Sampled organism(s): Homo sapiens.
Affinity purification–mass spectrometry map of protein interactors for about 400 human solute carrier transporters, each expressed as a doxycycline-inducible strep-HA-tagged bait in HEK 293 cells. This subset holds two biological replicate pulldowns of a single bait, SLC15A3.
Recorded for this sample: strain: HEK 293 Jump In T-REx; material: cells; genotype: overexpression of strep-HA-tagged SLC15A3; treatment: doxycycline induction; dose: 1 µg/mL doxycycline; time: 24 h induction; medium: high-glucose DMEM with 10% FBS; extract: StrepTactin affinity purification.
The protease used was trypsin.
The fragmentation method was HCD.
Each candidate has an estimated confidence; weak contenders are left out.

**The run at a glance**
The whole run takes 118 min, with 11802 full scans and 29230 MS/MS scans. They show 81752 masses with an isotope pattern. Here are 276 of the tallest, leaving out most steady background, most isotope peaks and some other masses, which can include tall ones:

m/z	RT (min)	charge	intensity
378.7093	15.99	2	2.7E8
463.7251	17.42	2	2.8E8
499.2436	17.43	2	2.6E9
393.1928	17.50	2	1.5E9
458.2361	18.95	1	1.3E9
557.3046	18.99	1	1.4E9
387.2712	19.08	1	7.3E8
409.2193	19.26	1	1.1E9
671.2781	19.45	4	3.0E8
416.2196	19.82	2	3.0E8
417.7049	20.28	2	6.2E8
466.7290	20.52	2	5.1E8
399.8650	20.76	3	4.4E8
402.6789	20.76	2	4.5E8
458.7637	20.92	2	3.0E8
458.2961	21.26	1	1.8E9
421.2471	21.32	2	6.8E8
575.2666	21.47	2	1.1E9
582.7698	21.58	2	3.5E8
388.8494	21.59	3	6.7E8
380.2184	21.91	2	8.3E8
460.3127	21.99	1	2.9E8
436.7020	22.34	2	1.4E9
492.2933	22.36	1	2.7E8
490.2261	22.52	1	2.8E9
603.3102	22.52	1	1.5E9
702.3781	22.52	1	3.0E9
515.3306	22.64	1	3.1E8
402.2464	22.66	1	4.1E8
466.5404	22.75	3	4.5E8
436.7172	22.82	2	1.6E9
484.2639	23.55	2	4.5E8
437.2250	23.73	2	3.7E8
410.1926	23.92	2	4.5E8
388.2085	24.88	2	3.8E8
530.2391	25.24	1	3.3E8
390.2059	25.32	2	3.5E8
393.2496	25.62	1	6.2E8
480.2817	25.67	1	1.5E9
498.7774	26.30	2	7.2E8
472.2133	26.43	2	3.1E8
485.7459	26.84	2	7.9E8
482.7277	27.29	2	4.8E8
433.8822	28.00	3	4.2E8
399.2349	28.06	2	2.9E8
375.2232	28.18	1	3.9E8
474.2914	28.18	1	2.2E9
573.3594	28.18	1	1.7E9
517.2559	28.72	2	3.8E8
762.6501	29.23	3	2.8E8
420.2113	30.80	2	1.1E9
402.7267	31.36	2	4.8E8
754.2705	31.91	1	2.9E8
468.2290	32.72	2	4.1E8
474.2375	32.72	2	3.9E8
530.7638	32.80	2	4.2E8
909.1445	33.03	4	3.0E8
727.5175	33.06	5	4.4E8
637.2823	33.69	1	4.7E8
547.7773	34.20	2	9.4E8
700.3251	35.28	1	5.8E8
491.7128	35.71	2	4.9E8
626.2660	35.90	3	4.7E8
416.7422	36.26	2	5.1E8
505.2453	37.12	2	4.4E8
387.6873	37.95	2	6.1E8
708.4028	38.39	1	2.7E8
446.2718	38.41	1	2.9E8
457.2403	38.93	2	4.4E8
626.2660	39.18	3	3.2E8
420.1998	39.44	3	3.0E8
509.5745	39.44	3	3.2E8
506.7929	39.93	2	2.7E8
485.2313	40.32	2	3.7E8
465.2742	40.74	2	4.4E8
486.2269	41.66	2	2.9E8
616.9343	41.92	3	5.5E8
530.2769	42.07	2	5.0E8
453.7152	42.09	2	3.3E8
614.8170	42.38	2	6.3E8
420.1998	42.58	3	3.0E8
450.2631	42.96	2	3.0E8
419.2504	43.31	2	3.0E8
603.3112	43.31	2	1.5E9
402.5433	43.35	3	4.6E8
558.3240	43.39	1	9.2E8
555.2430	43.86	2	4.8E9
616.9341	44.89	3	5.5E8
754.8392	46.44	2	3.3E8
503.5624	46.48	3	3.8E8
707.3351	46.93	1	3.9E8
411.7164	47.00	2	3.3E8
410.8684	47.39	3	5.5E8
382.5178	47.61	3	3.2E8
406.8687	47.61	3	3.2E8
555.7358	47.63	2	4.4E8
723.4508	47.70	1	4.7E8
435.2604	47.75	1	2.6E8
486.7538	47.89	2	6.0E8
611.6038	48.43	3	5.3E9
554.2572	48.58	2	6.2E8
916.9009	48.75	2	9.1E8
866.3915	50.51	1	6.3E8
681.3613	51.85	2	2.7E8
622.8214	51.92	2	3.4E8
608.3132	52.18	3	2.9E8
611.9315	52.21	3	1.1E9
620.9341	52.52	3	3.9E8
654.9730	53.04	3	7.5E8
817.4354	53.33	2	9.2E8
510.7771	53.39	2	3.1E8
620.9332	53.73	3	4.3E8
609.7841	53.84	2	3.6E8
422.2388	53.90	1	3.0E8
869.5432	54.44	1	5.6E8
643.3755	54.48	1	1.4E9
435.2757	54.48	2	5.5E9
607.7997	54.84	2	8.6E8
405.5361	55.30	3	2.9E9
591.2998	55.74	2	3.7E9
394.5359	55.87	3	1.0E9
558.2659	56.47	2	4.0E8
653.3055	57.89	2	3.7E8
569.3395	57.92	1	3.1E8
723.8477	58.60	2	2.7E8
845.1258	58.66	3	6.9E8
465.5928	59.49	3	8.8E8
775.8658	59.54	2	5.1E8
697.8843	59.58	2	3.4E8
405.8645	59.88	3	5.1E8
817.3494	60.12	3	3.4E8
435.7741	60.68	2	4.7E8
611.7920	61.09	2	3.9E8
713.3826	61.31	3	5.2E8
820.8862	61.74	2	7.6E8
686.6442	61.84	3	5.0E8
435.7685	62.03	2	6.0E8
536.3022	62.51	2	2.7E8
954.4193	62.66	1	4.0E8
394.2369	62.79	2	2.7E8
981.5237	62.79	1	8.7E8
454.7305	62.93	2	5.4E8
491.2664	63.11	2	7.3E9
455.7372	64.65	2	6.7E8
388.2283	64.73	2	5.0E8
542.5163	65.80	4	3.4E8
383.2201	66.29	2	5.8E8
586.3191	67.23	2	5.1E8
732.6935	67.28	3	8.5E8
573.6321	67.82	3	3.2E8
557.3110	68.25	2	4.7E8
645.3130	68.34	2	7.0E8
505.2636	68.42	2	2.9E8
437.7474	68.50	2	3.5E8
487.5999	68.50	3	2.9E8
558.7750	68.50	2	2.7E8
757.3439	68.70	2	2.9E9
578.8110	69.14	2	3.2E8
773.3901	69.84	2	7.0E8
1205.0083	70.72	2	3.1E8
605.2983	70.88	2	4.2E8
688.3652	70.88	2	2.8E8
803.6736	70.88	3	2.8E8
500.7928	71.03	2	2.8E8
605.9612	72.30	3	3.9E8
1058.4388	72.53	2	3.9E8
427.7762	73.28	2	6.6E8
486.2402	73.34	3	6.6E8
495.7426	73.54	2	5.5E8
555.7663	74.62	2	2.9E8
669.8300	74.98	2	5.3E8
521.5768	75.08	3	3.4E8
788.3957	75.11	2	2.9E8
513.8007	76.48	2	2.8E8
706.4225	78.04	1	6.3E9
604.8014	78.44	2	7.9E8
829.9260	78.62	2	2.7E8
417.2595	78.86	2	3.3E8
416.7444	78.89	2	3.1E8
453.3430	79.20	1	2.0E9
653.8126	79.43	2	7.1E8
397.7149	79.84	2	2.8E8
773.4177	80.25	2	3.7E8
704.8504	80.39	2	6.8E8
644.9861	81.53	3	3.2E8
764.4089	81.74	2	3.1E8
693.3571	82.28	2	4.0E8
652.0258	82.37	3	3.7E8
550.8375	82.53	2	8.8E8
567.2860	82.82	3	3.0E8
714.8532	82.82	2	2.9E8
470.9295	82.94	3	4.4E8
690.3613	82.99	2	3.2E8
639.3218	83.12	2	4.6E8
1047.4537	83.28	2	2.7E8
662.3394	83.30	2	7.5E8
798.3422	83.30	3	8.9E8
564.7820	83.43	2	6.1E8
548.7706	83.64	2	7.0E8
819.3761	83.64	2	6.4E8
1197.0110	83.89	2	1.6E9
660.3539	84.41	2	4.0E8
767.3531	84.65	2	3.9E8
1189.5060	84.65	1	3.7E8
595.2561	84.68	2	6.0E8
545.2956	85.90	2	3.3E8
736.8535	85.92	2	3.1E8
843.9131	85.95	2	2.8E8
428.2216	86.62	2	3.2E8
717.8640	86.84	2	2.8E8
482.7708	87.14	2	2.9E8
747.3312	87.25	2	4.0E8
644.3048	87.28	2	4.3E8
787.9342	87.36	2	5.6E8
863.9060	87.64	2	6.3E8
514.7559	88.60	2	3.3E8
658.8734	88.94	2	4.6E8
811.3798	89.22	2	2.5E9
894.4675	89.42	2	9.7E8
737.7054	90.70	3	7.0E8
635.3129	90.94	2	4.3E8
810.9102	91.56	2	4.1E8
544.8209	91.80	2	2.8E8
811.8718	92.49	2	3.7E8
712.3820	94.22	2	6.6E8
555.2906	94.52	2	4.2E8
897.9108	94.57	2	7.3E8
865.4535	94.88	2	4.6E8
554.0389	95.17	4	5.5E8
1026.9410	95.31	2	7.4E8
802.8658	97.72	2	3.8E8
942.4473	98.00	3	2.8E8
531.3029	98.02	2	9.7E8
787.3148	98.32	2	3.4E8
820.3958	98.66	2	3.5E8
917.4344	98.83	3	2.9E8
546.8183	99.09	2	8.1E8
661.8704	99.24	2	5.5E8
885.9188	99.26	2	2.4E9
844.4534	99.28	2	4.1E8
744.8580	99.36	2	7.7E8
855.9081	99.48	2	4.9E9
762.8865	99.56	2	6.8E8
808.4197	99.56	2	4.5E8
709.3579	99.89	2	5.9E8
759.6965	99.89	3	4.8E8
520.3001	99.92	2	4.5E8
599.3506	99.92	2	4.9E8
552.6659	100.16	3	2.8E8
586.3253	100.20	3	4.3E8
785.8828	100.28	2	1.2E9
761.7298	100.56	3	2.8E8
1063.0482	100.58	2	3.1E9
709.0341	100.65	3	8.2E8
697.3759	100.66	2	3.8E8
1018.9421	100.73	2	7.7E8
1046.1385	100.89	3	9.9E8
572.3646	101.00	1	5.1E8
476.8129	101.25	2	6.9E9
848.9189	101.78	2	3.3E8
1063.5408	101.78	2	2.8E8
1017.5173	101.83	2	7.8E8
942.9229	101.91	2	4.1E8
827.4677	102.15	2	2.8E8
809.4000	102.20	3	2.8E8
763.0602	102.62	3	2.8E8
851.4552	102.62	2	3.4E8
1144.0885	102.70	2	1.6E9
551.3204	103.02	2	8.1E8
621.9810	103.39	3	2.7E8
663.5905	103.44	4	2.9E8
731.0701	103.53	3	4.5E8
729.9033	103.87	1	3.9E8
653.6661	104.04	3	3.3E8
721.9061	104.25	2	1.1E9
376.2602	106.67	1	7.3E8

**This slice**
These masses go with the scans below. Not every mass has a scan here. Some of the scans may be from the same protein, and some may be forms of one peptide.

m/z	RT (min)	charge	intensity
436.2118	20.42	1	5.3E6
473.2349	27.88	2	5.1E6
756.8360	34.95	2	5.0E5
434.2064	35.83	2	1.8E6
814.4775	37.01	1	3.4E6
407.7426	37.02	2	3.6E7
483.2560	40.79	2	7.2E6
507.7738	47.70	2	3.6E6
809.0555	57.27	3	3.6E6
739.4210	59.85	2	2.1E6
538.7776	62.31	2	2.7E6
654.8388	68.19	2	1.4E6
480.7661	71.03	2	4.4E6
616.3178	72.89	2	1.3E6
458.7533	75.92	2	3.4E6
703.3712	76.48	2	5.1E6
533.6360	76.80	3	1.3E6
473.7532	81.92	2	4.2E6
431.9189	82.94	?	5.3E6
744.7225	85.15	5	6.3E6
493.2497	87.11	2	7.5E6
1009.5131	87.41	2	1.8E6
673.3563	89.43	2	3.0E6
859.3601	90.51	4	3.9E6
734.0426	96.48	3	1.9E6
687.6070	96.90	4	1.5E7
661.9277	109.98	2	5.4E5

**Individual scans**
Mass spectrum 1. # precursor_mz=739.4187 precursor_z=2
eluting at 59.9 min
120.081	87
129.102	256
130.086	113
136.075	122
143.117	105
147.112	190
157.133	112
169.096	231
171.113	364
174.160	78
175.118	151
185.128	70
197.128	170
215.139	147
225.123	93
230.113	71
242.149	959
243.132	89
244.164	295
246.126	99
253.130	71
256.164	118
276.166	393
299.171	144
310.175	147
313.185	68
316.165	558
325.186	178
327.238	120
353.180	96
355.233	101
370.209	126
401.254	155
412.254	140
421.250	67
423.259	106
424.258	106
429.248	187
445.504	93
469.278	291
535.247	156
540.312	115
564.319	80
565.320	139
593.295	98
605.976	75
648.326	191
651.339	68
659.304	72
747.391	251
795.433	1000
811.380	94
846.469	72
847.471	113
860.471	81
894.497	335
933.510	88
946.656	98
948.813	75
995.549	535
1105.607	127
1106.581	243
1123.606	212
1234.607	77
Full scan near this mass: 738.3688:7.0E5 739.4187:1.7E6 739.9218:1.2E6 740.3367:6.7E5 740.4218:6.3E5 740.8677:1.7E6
Top candidate: VAALQTVGPTAGPAPK
Conf.: 99%
From: Uncharacterized protein KIAA2013 (KIAA2013, Q8IYS2)
Assignments: 795.433 [y(9)], 242.149 [b(3)], 995.549 [y(11)], 171.113 [b(2)], 894.497 [y(10)], 244.164 [y(2)], 469.278 [y(5)], 129.102 [y(1)-H2O], 1106.581 [y(12)-NH3], 169.096 [internal PA], 1123.606 [y(12)], 147.112 [y(1)], 412.254 [y(4)], 327.238 [a(4)], 256.164 [internal AAL], 540.312 [y(6)], 130.086 [y(1)-NH3], 157.133 [internal AL-CO], 143.117 [a(2)], 355.233 [b(4)], 230.113 [internal QT], 185.128 [internal AL], 313.185 [internal ALQ]

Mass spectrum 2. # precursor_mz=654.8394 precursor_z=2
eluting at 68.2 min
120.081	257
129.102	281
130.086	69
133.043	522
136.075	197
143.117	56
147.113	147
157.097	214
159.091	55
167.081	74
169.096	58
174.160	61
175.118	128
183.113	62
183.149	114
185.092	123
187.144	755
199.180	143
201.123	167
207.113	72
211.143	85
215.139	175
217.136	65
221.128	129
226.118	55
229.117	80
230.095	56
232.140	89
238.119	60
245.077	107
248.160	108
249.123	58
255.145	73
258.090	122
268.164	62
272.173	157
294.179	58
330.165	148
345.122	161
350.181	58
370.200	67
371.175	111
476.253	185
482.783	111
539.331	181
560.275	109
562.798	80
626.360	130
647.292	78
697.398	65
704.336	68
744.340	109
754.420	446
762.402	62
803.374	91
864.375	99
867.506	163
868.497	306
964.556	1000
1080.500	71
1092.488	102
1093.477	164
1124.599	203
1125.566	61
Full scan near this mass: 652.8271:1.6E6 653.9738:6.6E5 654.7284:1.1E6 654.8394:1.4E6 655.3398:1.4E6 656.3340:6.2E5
Top candidate: SPC[+57.0215]PLGASPGLPR
Conf.: 99%
From: Immunoglobulin superfamily DCC subclass member 4 (IGDCC4, Q8TDY8)
Assignments: 964.556 [y(10)], 133.043 [immonium C(cam)], 754.420 [y(8)], 157.097 [a(2)], 539.331 [y(5)], 867.506 [y(9)], 345.122 [b(3)], 272.173 [y(2)], 626.360 [y(6)], 175.118 [y(1)], 185.092 [b(2)], 482.783 [y(10)++], 371.175 [internal C[+57.0215]PL], 562.798 [y(11)++], 167.081 [b(2)-H2O], 255.145 [y(2)-NH3], 697.398 [y(7)], 268.164 [internal PLG]

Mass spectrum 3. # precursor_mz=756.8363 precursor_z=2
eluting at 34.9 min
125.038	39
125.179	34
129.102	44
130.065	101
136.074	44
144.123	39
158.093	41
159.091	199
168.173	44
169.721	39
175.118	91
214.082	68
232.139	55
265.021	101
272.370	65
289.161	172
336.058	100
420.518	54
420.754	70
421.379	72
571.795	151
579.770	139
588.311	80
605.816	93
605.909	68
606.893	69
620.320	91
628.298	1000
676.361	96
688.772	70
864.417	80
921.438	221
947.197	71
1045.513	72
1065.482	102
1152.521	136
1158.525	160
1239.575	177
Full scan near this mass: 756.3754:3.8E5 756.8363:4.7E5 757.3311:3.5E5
Top candidate: WSSSGSGSGSGSGSLGR
Conf.: 90%
From: Palmitoyltransferase ZDHHC18 (ZDHHC18, Q9NUE0)
Assignments: 921.438 [y(11)], 159.091 [immonium W], 1152.521 [y(14)], 1065.482 [y(13)], 175.118 [y(1)], 864.417 [y(10)], 232.139 [y(2)], 158.093 [y(1)-NH3]

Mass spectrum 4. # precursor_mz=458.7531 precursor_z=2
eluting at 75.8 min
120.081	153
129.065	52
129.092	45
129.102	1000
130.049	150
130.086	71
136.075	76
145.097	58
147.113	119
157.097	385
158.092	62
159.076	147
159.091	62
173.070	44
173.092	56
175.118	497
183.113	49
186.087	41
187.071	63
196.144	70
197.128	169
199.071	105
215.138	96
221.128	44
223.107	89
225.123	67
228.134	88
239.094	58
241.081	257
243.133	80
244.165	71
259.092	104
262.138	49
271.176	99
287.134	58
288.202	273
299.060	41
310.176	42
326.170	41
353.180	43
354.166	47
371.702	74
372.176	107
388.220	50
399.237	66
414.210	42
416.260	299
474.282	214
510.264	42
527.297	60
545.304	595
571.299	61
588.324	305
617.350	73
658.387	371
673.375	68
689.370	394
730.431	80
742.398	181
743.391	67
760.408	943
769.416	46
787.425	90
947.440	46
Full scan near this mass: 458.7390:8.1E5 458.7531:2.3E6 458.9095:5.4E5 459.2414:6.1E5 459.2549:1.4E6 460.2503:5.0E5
Top candidate: GVATNWLR
Conf.: 99%
From: NADPH--cytochrome P450 reductase (POR, P16435)
Assignments: 129.102 [a(2)], 760.408 [y(6)], 175.118 [y(1)], 689.370 [y(5)], 157.097 [b(2)], 588.324 [y(4)], 288.202 [y(2)], 474.282 [y(3)], 271.176 [y(2)-NH3], 228.134 [b(3)], 371.702 [y(6)-H2O++], 158.092 [y(1)-NH3], 159.091 [immonium W], 571.299 [y(4)-NH3], 145.097 [internal AT-CO], 287.134 [internal ATN], 173.092 [internal AT], 414.210 [internal NWL]

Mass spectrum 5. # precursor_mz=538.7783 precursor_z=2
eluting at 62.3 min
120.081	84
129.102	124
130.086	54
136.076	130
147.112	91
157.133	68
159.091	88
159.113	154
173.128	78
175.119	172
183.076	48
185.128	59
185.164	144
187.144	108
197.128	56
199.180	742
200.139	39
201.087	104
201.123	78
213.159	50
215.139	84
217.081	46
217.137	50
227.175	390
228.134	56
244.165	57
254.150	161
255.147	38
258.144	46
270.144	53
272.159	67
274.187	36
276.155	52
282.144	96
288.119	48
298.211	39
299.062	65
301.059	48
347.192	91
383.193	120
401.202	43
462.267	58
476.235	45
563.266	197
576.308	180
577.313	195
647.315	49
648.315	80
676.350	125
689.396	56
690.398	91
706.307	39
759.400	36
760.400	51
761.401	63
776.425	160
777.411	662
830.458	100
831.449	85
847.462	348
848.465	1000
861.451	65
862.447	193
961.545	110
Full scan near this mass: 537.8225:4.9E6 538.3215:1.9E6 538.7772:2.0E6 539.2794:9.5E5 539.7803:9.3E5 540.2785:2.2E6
Top candidate: [+42.0106]-ASVTLSEAEK
Conf.: 99%
From: Exosome complex component RRP42 (EXOSC7, Q15024)
Assignments: 563.266 [y(5)], 676.350 [y(6)], 129.102 [y(1)-H2O], 383.193 [b(4)-H2O], 201.087 [b(2)], 282.144 [b(3)-H2O], 147.112 [y(1)], 347.192 [y(3)], 272.159 [a(3)], 130.086 [y(1)-NH3], 276.155 [y(2)], 288.119 [internal SEA], 183.076 [b(2)-H2O], 258.144 [y(2)-H2O], 476.235 [y(4)], 401.202 [b(4)]

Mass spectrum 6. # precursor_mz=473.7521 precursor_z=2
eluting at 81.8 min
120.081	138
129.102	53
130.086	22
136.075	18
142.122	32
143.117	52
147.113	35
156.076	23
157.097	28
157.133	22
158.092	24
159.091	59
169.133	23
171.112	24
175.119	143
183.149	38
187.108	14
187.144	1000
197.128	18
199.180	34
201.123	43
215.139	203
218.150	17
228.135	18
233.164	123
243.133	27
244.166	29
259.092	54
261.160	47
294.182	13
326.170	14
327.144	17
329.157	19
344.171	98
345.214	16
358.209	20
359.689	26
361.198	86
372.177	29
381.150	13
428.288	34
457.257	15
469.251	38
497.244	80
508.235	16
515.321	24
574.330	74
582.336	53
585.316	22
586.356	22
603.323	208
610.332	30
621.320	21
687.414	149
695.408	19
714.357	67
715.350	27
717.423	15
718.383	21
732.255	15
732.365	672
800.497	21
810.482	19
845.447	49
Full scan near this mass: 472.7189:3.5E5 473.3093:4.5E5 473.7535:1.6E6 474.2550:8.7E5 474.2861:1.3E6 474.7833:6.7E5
Top candidate: TLEEIWR
Conf.: 98%
From: Coiled-coil domain-containing protein 71L (CCDC71L, Q8N9Z2)
Assignments: 187.144 [a(2)], 732.365 [y(5)], 603.323 [y(4)], 215.139 [b(2)], 175.119 [y(1)], 344.171 [y(2)-NH3], 361.198 [y(2)], 714.357 [y(5)-H2O], 159.091 [immonium W], 259.092 [internal EE], 845.447 [y(6)], 372.177 [internal LEE], 243.133 [internal LE], 158.092 [y(1)-NH3], 585.316 [y(4)-H2O], 197.128 [b(2)-H2O], 457.257 [y(3)-NH3], 326.170 [b(3)-H2O]

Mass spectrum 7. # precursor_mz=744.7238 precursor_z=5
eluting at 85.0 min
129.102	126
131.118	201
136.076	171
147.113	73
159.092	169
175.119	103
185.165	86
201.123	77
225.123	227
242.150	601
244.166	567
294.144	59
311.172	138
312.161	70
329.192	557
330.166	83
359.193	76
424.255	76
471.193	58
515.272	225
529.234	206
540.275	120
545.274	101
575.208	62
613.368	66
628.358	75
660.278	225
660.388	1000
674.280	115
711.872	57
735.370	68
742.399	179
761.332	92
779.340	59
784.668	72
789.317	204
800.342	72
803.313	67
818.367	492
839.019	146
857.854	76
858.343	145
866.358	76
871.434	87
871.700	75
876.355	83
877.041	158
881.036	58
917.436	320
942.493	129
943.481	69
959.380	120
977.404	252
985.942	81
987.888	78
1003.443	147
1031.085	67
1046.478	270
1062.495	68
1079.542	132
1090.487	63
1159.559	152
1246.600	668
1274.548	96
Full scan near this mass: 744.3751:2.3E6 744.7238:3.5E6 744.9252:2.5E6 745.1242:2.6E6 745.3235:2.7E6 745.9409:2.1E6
Top candidate: ERDQMESTLNYEDHC[+57.0215]FSGHATMHAENLWPGR with an M+1 precursor
Conf.: 98%
From: Uncharacterized protein KIAA2013 (KIAA2013, Q8IYS2)
Assignments: 329.192 [y(3)], 977.404 [b(8)], 515.272 [y(4)], 660.278 [b(5)], 529.234 [b(4)], 789.317 [b(6)], 742.399 [y(6)], 136.076 [immonium Y], 159.092 [immonium W], 877.041 [y(22)+++], 839.019 [y(21)+++], 858.343 [b(7)-H2O], 1079.542 [y(9)], 942.493 [y(8)], 540.275 [y(9)++], 959.380 [b(8)-H2O], 175.119 [y(1)], 871.434 [y(7)], 876.355 [b(7)], 985.942 [y(17)++], 866.358 [b(14)-NH3++], 628.358 [y(5)], 784.668 [y(20)+++], 312.161 [y(3)-NH3], 1062.495 [y(9)-NH3], 803.313 [b(20)+++], 1031.085 [b(26)+++], 1090.487 [b(9)]

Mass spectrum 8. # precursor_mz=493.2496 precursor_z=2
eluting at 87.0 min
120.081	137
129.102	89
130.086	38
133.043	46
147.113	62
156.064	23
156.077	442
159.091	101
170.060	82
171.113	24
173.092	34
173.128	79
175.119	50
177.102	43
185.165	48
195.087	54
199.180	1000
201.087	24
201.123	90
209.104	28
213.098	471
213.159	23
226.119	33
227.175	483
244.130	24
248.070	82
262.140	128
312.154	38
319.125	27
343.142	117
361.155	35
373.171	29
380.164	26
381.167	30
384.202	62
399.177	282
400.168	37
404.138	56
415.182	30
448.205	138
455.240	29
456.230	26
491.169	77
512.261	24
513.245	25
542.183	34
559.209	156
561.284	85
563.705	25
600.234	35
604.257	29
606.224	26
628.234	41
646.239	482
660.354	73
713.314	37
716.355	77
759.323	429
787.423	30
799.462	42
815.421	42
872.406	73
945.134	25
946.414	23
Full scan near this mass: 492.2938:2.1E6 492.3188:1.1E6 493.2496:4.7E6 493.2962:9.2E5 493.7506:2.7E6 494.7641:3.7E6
Top candidate: LLISC[+57.0215]WGH
Conf.: 99%
From: 5'-3' exonuclease PLD3 (PLD3, Q8IV08)
Assignments: 199.180 [a(2)], 227.175 [b(2)], 646.239 [y(5)], 213.098 [y(2)], 156.077 [y(1)], 759.323 [y(6)], 399.177 [y(3)], 559.209 [y(4)], 343.142 [internal ISC[+57.0215]-H2O], 159.091 [immonium W], 201.123 [internal IS], 248.070 [internal SC[+57.0215]], 173.128 [internal IS-CO], 491.169 [internal SC[+57.0215]WG], 872.406 [y(7)], 404.138 [internal C[+57.0215]WG], 195.087 [y(2)-H2O], 133.043 [immonium C(cam)], 628.234 [y(5)-H2O], 361.155 [internal ISC[+57.0215]], 381.167 [y(3)-H2O], 380.164 [y(6)++]

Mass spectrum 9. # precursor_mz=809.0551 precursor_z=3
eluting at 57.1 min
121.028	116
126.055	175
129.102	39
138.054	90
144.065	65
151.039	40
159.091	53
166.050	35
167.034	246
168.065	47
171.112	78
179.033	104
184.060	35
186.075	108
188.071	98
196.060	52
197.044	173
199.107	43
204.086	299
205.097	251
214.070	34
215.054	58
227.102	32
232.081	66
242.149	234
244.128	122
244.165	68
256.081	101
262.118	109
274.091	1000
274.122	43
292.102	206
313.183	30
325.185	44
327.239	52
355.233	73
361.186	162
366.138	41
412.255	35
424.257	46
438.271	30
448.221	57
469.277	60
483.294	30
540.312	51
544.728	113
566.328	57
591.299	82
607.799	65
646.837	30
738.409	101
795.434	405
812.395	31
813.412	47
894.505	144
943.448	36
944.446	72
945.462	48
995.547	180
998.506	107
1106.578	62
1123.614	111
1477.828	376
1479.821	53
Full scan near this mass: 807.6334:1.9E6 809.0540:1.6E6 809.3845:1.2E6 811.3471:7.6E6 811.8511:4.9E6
Top candidate: VAALQTVGPTAGPAPK, carrying O-linked sugar of composition HexNAc1Hex1NeuAc2 (+947.323 Da) at an undetermined site
Conf.: 90%
From: Uncharacterized protein KIAA2013 (KIAA2013, Q8IYS2)
Assignments: 274.091 [NeuAc-H2O oxonium], 795.434 [y(9)], 1477.828 [Y0], 204.086 [HexNAc oxonium], 242.149 [b(3)], 292.102 [NeuAc oxonium], 995.547 [y(11)], 894.505 [y(10)], 1123.614 [y(12)], 186.075 [HexNAc-H2O oxonium], 738.409 [y(8)], 138.054 [HexNAc fragment oxonium], 171.112 [b(2)], 355.233 [b(4)], 244.165 [y(2)], 144.065 [HexNAc fragment oxonium], 1106.578 [y(12)-NH3], 469.277 [y(5)], 566.328 [b(6)-H2O], 327.239 [a(4)], 540.312 [y(6)], 168.065 [HexNAc-2H2O oxonium], 199.107 [internal PT], 366.138 [HexHexNAc oxonium], 129.102 [y(1)-H2O], 412.255 [y(4)], 483.294 [b(5)]

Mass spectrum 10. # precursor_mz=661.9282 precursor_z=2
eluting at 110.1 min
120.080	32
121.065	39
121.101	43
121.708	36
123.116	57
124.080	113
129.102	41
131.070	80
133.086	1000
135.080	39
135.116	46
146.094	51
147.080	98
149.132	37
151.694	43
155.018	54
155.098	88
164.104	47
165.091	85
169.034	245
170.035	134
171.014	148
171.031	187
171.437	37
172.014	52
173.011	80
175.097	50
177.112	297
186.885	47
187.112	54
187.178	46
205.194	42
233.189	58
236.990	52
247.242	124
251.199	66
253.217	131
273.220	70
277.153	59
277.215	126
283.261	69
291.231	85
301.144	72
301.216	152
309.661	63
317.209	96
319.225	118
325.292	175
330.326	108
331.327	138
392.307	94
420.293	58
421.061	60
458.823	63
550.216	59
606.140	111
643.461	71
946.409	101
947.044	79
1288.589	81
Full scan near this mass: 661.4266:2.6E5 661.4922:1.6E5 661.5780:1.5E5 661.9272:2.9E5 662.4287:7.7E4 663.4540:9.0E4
Top candidate: not identified

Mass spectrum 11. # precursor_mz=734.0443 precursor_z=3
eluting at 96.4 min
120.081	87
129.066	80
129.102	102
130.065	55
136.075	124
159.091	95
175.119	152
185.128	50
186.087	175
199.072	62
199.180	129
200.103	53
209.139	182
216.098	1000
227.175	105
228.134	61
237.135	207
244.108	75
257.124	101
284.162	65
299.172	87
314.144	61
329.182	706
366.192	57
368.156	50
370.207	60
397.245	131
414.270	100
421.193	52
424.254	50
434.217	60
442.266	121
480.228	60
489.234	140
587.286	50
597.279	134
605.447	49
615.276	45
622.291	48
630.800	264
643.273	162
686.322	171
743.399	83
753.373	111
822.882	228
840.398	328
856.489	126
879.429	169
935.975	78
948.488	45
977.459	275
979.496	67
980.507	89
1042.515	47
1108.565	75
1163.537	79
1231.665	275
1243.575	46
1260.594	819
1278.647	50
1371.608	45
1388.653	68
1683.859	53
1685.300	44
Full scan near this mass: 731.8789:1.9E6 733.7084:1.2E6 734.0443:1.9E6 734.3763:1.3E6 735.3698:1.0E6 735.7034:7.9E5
Top candidate: TNLLIANAQPWHSGVYVC[+57.0215]R with an M+1 precursor
Conf.: 99%
From: Immunoglobulin superfamily DCC subclass member 4 (IGDCC4, Q8TDY8)
Assignments: 216.098 [b(2)], 1260.594 [y(10)], 329.182 [b(3)], 840.398 [y(7)], 977.459 [y(8)], 630.800 [y(10)++], 822.882 [y(14)++], 186.087 [internal AN], 686.322 [y(11)-NH3++], 879.429 [y(15)++], 175.119 [y(1)], 489.234 [y(8)++], 597.279 [y(4)], 199.180 [internal LL-CO], 136.075 [immonium Y], 442.266 [b(4)], 753.373 [y(6)], 227.175 [internal LL], 257.124 [internal ANA], 414.270 [a(4)], 159.091 [immonium W], 299.172 [internal IAN], 1163.537 [y(9)], 935.975 [y(16)++], 1388.653 [y(11)], 199.072 [b(2)-NH3], 228.134 [internal NL], 314.144 [internal NAQ], 480.228 [y(8)-H2O++], 434.217 [y(3)], 370.207 [internal IANA], 200.103 [internal AQ], 185.128 [internal IA], 424.254 [b(4)-H2O], 622.291 [y(10)-NH3++], 1243.575 [y(10)-NH3]

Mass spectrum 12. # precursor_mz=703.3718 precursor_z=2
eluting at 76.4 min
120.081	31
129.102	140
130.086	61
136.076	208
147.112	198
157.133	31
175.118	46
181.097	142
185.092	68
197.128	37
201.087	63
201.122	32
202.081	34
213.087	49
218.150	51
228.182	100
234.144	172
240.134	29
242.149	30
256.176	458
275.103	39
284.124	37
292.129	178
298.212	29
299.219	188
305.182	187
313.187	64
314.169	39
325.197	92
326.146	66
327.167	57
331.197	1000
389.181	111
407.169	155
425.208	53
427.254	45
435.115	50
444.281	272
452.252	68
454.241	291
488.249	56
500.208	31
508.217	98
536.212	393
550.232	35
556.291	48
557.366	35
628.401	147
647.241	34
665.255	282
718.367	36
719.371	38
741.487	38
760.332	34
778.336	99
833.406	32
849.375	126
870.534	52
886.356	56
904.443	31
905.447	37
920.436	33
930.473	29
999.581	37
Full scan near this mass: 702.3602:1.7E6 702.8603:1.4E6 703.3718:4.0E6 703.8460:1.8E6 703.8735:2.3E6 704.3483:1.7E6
Top candidate: RVC[+47.9847]EEIAIIPSK
Conf.: 90%
From: Small ribosomal subunit protein eS17 (RPS17, P08708)
Assignments: 331.197 [y(3)], 256.176 [b(2)], 536.212 [b(4)], 665.255 [b(5)], 444.281 [y(4)], 147.112 [y(1)], 234.144 [y(2)], 407.169 [b(3)], 628.401 [y(6)], 129.102 [y(1)-H2O], 849.375 [b(7)], 228.182 [a(2)], 778.336 [b(6)], 508.217 [a(4)], 185.092 [internal PS], 313.187 [y(3)-H2O], 130.086 [y(1)-NH3], 870.534 [y(8)], 427.254 [y(4)-NH3], 314.169 [y(3)-NH3], 741.487 [y(7)], 557.366 [y(5)], 647.241 [b(5)-H2O], 760.332 [b(6)-H2O], 298.212 [internal IAI]

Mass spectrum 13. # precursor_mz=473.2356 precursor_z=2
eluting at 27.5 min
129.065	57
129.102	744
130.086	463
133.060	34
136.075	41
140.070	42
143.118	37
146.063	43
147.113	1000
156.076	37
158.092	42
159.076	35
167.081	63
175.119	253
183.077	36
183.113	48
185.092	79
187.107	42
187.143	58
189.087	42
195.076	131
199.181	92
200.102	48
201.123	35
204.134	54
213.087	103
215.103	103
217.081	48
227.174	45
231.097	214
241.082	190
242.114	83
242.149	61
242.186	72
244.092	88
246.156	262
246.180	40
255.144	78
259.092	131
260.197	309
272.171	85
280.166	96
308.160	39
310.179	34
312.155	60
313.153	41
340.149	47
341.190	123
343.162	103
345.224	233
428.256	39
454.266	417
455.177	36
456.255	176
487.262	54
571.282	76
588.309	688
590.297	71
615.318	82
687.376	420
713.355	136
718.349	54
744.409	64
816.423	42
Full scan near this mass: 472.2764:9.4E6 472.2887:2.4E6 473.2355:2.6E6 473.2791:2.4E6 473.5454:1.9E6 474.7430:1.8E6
Top candidate: EEVDQVAR
Conf.: 99%
From: Protein SCO1 homolog, mitochondrial (SCO1, O75880)
Assignments: 588.309 [y(5)], 687.376 [y(6)], 246.156 [y(2)], 175.119 [y(1)], 345.224 [y(3)], 231.097 [a(2)], 241.082 [b(2)-H2O], 456.255 [y(4)-NH3], 259.092 [b(2)], 343.162 [internal VDQ], 571.282 [y(5)-NH3], 340.149 [b(3)-H2O], 816.423 [y(7)], 158.092 [y(1)-NH3], 455.177 [b(4)-H2O]

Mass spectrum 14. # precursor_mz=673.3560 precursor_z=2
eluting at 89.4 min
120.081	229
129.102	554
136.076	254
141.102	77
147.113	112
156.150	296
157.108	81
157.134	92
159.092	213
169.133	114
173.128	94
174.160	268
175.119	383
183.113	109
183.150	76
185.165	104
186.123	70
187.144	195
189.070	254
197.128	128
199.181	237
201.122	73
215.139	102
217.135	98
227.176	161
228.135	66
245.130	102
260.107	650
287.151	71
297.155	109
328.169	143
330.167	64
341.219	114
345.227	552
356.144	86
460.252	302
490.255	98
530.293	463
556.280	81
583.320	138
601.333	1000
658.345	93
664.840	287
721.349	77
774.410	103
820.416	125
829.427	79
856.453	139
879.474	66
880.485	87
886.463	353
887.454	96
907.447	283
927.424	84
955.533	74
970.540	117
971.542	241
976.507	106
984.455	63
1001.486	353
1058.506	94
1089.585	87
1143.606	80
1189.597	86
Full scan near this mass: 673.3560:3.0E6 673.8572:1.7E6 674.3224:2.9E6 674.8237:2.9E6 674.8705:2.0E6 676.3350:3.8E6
Top candidate: RFWPAIDDGLR
Conf.: 99%
From: 5'-3' exonuclease PLD3 (PLD3, Q8IV08)
Assignments: 345.227 [y(3)], 175.119 [y(1)], 1001.486 [b(8)], 886.463 [b(7)], 460.252 [y(4)], 664.840 [p-NH3++], 120.081 [immonium F], 159.092 [immonium W], 856.453 [y(8)], 490.255 [b(3)], 1058.506 [b(9)], 658.345 [b(5)], 1189.597 [y(10)], 157.108 [y(1)-H2O], 287.151 [b(2)-NH3], 984.455 [b(8)-NH3]

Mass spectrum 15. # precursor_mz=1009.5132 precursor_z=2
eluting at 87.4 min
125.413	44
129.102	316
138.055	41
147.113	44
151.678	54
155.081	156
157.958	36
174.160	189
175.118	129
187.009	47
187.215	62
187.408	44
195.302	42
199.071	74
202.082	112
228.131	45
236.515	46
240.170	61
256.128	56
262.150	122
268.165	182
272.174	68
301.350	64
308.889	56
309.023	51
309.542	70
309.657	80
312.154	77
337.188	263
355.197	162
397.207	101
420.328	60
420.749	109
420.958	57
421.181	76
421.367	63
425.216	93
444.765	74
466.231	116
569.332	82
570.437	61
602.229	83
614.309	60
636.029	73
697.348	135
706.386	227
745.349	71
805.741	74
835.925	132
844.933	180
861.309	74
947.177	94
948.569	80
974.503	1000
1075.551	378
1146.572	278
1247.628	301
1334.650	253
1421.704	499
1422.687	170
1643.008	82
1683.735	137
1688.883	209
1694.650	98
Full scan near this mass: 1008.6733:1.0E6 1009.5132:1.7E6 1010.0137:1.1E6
Top candidate: ESLPGLSSTATPGNPALYSR
Conf.: 99%
From: Immunoglobulin superfamily DCC subclass member 4 (IGDCC4, Q8TDY8)
Assignments: 974.503 [y(9)], 1421.704 [y(14)], 1075.551 [y(10)], 1247.628 [y(12)], 1146.572 [y(11)], 1334.650 [y(13)], 706.386 [y(6)], 1688.883 [y(17)], 268.165 [internal LPG], 844.933 [y(17)++], 355.197 [internal SLPG], 155.081 [internal PG], 835.925 [y(17)-H2O++], 175.118 [y(1)], 262.150 [y(2)], 466.231 [b(5)-H2O], 425.216 [y(3)], 312.154 [b(3)-H2O], 199.071 [b(2)-H2O], 256.128 [internal TPG]

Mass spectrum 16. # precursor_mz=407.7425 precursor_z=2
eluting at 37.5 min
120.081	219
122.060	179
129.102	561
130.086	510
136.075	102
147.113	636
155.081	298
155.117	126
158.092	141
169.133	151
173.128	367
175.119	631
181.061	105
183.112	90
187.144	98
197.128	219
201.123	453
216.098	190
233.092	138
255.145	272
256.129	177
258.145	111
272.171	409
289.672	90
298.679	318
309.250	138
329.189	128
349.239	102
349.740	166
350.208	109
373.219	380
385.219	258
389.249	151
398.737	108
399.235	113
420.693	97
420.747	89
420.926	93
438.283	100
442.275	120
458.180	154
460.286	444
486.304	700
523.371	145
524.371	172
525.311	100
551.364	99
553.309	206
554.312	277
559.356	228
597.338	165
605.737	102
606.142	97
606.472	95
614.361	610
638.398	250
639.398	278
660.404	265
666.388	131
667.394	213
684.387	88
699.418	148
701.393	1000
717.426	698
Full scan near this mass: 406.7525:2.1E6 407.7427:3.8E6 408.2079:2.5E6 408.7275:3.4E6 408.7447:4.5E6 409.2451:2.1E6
Top candidate: PGTVATLR
Conf.: 99%
From: Transmembrane protein 198 (TMEM198, Q66K66)
Assignments: 717.426 [y(7)], 175.119 [y(1)], 460.286 [y(4)], 155.081 [b(2)], 660.404 [y(6)], 559.356 [y(5)], 256.129 [b(3)], 389.249 [y(3)], 699.418 [y(7)-H2O], 158.092 [y(1)-NH3], 442.275 [y(4)-H2O], 258.145 [internal GTV], 350.208 [y(7)-H2O++], 398.737 [p-H2O++]

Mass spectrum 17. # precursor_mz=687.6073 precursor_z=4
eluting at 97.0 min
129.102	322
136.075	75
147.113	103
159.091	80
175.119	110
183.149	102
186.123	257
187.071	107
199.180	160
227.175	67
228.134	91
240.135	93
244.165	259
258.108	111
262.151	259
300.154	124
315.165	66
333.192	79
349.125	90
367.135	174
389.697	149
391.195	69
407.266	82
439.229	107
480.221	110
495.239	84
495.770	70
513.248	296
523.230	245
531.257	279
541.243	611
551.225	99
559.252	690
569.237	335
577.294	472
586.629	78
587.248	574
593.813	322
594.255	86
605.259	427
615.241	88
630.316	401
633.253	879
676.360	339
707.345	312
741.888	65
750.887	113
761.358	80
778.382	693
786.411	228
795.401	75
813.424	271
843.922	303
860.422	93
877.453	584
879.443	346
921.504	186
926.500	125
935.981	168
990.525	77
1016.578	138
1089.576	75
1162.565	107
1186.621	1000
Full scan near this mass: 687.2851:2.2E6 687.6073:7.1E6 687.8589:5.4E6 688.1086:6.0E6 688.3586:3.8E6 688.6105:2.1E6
Top candidate: NDHINLAVLADAEGKPYLHVSVESR
Conf.: 99%
From: Uncharacterized protein KIAA2013 (KIAA2013, Q8IYS2)
Assignments: 1186.621 [y(10)], 778.382 [b(7)], 877.453 [b(8)], 577.294 [y(5)], 879.443 [y(16)++], 676.360 [y(6)], 593.813 [y(10)++], 707.345 [b(6)], 843.922 [y(15)++], 813.424 [y(7)], 262.151 [y(2)], 186.123 [internal GK], 786.411 [y(14)++], 367.135 [b(3)], 935.981 [y(17)++], 389.697 [b(7)++], 926.500 [y(8)], 300.154 [internal LAD], 750.887 [y(13)++], 258.108 [internal ADA], 480.221 [b(4)], 175.119 [y(1)], 439.229 [b(8)++], 187.071 [internal AD], 860.422 [b(8)-NH3], 228.134 [internal IN], 349.125 [b(3)-H2O], 594.255 [b(5)], 761.358 [b(7)-NH3], 586.629 [y(16)+++], 990.525 [b(9)], 795.401 [y(7)-H2O], 136.075 [immonium Y], 1089.576 [y(9)], 495.770 [b(9)++], 391.195 [y(3)], 315.165 [internal EGK], 741.888 [y(13)-H2O++]

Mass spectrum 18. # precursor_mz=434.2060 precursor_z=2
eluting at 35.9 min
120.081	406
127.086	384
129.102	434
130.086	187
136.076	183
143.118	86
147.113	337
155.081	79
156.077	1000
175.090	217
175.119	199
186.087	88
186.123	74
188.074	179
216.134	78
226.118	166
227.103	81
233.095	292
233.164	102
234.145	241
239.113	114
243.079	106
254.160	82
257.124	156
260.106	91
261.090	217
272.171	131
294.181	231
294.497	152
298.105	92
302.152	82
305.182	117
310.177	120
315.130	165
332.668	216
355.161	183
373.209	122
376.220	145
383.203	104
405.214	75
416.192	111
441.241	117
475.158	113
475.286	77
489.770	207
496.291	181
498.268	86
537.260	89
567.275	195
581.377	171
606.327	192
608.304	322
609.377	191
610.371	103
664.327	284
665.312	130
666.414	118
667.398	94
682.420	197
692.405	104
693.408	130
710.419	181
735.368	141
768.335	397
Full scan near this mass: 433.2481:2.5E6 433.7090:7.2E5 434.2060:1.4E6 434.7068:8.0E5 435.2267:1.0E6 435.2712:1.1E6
Top candidate: VC[+57.0215]ANEFK
Conf.: 99%
From: General transcription factor 3C polypeptide 1 (GTF3C1, Q12789)
Assignments: 129.102 [y(1)-H2O], 120.081 [immonium F], 768.335 [y(6)], 147.113 [y(1)], 608.304 [y(5)], 294.181 [y(2)], 130.086 [y(1)-NH3], 260.106 [b(2)], 537.260 [y(4)], 405.214 [y(3)-H2O]

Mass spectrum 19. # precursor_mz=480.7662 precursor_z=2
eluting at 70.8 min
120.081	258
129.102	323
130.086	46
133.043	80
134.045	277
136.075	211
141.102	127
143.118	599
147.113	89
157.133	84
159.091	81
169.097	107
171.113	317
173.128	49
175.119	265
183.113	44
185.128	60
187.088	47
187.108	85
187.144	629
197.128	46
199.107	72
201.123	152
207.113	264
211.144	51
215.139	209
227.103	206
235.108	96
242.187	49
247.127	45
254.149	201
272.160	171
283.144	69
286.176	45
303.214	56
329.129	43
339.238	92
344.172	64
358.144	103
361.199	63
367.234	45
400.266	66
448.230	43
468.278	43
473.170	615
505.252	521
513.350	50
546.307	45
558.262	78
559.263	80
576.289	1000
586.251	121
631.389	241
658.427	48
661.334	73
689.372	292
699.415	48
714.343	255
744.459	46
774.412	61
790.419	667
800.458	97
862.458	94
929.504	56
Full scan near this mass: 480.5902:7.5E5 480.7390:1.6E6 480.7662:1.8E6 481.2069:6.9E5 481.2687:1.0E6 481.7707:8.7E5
Top candidate: AVTLAGSWR
Conf.: 99%
From: tRNA (34-2'-O)-methyltransferase regulator WDR6 (WDR6, Q9NNW5)
Assignments: 576.289 [y(5)], 790.419 [y(7)], 187.144 [internal TL-CO], 143.118 [a(2)], 505.252 [y(4)], 171.113 [b(2)], 689.372 [y(6)], 175.119 [y(1)], 215.139 [internal TL], 254.149 [b(3)-H2O], 272.160 [b(3)], 201.123 [internal VT], 157.133 [internal LA-CO], 159.091 [immonium W], 559.263 [y(5)-NH3], 344.172 [y(2)-NH3], 361.199 [y(2)], 185.128 [internal LA], 173.128 [internal VT-CO], 197.128 [internal TL-H2O], 286.176 [internal TLA], 367.234 [b(4)-H2O], 183.113 [internal VT-H2O], 448.230 [y(3)]

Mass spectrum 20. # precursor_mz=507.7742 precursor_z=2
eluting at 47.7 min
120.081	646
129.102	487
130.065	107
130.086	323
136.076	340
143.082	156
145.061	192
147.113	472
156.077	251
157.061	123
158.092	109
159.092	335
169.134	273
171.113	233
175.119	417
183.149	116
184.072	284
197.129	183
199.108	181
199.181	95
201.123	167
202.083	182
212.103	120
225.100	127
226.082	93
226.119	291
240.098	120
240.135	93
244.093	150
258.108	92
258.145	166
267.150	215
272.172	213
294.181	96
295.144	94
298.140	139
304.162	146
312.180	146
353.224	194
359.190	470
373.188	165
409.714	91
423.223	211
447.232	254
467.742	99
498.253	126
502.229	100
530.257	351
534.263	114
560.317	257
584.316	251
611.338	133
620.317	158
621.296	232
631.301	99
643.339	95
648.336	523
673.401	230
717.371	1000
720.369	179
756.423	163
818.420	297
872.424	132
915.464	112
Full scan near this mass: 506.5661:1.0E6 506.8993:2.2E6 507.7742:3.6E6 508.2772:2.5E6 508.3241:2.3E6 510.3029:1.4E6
Top candidate: VPTPLC[+57.0215]TAR
Conf.: 98%
From: ATP-sensitive inward rectifier potassium channel 11 (KCNJ11, Q14654)
Assignments: 717.371 [y(6)], 359.190 [y(6)++], 175.119 [y(1)], 818.420 [y(7)], 169.134 [a(2)], 197.129 [b(2)], 620.317 [y(5)], 915.464 [y(8)], 158.092 [y(1)-NH3], 409.714 [y(7)++]

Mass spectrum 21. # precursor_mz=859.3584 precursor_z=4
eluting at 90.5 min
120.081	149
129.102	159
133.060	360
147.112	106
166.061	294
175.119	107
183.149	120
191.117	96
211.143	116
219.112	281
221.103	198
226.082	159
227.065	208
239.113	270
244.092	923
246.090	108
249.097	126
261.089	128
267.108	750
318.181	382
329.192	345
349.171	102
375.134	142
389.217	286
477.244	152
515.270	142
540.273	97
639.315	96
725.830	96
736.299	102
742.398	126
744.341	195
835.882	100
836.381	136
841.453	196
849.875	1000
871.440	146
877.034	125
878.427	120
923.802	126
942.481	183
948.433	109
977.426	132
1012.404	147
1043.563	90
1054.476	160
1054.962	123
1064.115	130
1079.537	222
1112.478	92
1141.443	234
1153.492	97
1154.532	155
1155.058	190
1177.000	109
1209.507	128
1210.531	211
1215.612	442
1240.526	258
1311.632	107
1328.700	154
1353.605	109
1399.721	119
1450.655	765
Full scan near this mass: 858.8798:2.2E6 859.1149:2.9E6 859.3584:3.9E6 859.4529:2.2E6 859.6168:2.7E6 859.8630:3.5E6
Top candidate: DQMESTLN[+0.9840]YEDHC[+57.0215]FSGHATMHAENLWPGR
Conf.: 80%
Competing matches: DQMESTLNYEDHC[+57.0215]FSGHATMHAENLWPGR with an M+1 precursor 10%
From: Uncharacterized protein KIAA2013 (KIAA2013, Q8IYS2)
Assignments (top candidate): 244.092 [b(2)], 329.192 [y(3)], 1079.537 [y(9)], 227.065 [b(2)-NH3], 942.481 [y(8)], 1054.476 [y(18)++], 226.082 [b(2)-H2O], 120.081 [immonium F], 871.440 [y(7)], 515.270 [y(4)], 375.134 [b(3)], 977.426 [y(17)-NH3++], 742.398 [y(6)], 1311.632 [y(11)], 175.119 [y(1)], 540.273 [y(9)++]

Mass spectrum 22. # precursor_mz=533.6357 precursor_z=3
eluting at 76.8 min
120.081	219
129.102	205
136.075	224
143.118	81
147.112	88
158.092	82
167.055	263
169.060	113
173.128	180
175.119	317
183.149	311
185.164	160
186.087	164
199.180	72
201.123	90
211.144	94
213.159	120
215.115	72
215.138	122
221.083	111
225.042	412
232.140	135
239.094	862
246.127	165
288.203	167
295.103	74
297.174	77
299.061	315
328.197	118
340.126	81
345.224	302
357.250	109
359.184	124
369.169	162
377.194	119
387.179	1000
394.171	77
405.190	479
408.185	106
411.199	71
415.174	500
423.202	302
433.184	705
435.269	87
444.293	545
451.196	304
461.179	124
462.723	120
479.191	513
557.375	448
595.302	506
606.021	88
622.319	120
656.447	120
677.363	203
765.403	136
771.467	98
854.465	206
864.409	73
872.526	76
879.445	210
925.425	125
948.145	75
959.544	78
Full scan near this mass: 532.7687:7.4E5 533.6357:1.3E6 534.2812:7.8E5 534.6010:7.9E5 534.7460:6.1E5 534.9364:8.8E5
Top candidate: QDGKPISTDVIVLGR with an M+1 precursor
Conf.: 98%
From: Immunoglobulin superfamily DCC subclass member 4 (IGDCC4, Q8TDY8)
Assignments: 444.293 [y(4)], 557.375 [y(5)], 175.119 [y(1)], 345.224 [y(3)], 232.140 [y(2)], 925.425 [b(9)-NH3], 656.447 [y(6)], 622.319 [b(6)-NH3], 462.723 [b(9)-H2O++], 328.197 [y(3)-NH3], 771.467 [y(7)], 158.092 [y(1)-NH3], 959.544 [y(9)], 872.526 [y(8)], 215.115 [y(2)-NH3], 411.199 [b(4)-H2O]

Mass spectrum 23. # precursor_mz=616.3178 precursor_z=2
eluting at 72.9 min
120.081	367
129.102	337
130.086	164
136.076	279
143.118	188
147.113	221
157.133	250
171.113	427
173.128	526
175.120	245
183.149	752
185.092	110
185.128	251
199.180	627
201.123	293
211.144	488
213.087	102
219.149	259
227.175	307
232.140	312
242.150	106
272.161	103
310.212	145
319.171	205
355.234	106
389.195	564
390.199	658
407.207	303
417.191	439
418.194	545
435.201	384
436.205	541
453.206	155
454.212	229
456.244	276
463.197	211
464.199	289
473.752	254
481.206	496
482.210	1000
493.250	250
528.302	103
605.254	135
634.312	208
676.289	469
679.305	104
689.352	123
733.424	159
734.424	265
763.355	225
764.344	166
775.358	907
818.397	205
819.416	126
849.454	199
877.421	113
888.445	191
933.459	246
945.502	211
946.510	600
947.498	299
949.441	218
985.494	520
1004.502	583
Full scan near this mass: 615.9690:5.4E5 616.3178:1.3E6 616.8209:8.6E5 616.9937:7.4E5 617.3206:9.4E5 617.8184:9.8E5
Top candidate: FVPIVAEEDGR
Conf.: 99%
From: ATP-sensitive inward rectifier potassium channel 11 (KCNJ11, Q14654)
Assignments: 775.358 [y(7)], 985.494 [y(9)], 676.289 [y(6)], 120.081 [immonium F], 232.140 [y(2)], 219.149 [a(2)], 493.250 [y(9)++], 175.120 [y(1)], 888.445 [y(8)], 310.212 [internal VPI], 605.254 [y(5)]

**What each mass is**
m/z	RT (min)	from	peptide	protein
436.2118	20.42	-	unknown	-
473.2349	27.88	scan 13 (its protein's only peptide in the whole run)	EEVDQVAR	SCO1 (rests on one peptide)
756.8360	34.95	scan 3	WSSSGSGSGSGSGSLGR	ZDHHC18
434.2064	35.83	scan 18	VC[+57.0215]ANEFK	GTF3C1
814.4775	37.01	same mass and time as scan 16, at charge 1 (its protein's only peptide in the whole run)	PGTVATLR	TMEM198 (rests on one peptide)
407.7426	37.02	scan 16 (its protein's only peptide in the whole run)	PGTVATLR	TMEM198 (rests on one peptide)
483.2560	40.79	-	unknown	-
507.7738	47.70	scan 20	VPTPLC[+57.0215]TAR	KCNJ11
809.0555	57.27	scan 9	VAALQTVGPTAGPAPK and O-linked sugar of composition HexNAc1Hex1NeuAc2 (+947.323 Da), position not fixed by the fragments	KIAA2013
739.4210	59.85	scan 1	VAALQTVGPTAGPAPK	KIAA2013
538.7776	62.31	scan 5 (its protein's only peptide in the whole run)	[+42.0106]-ASVTLSEAEK	EXOSC7 (rests on one peptide)
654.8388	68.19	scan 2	SPC[+57.0215]PLGASPGLPR	IGDCC4
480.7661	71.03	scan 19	AVTLAGSWR	WDR6
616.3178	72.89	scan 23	FVPIVAEEDGR	KCNJ11
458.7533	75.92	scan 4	GVATNWLR	POR
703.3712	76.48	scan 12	RVC[+47.9847]EEIAIIPSK	RPS17
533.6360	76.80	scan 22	QDGKPISTDVIVLGR with an M+1 precursor	IGDCC4
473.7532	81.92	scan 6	TLEEIWR	CCDC71L
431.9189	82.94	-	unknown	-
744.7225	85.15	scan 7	ERDQMESTLNYEDHC[+57.0215]FSGHATMHAENLWPGR with an M+1 precursor	KIAA2013
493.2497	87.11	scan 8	LLISC[+57.0215]WGH	PLD3
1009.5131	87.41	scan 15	ESLPGLSSTATPGNPALYSR	IGDCC4
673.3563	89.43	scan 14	RFWPAIDDGLR	PLD3
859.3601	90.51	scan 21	DQMESTLN[+0.9840]YEDHC[+57.0215]FSGHATMHAENLWPGR (uncertain)	KIAA2013
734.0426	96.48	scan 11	TNLLIANAQPWHSGVYVC[+57.0215]R with an M+1 precursor	IGDCC4
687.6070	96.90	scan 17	NDHINLAVLADAEGKPYLHVSVESR	KIAA2013
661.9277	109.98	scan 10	unknown	-

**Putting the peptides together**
- Scans 1, 7, 9, 17 and 21: 4 peptides of Uncharacterized protein KIAA2013 (KIAA2013, Q8IYS2). These scans cover residues 215-230, 386-416 and 490-514 of its 634 residues.
- Scans 2, 11, 15 and 22: 4 peptides of Immunoglobulin superfamily DCC subclass member 4 (IGDCC4, Q8TDY8). These scans cover residues 280-313, 985-1004 and 1231-1243 of its 1250 residues.
- Scans 8 and 14: 2 peptides of 5'-3' exonuclease PLD3 (PLD3, Q8IV08). These scans cover residues 340-350 and 362-369 of its 490 residues.
- Scans 20 and 23: 2 peptides of ATP-sensitive inward rectifier potassium channel 11 (KCNJ11, Q14654). These scans cover residues 315-325 and 339-347 of its 390 residues.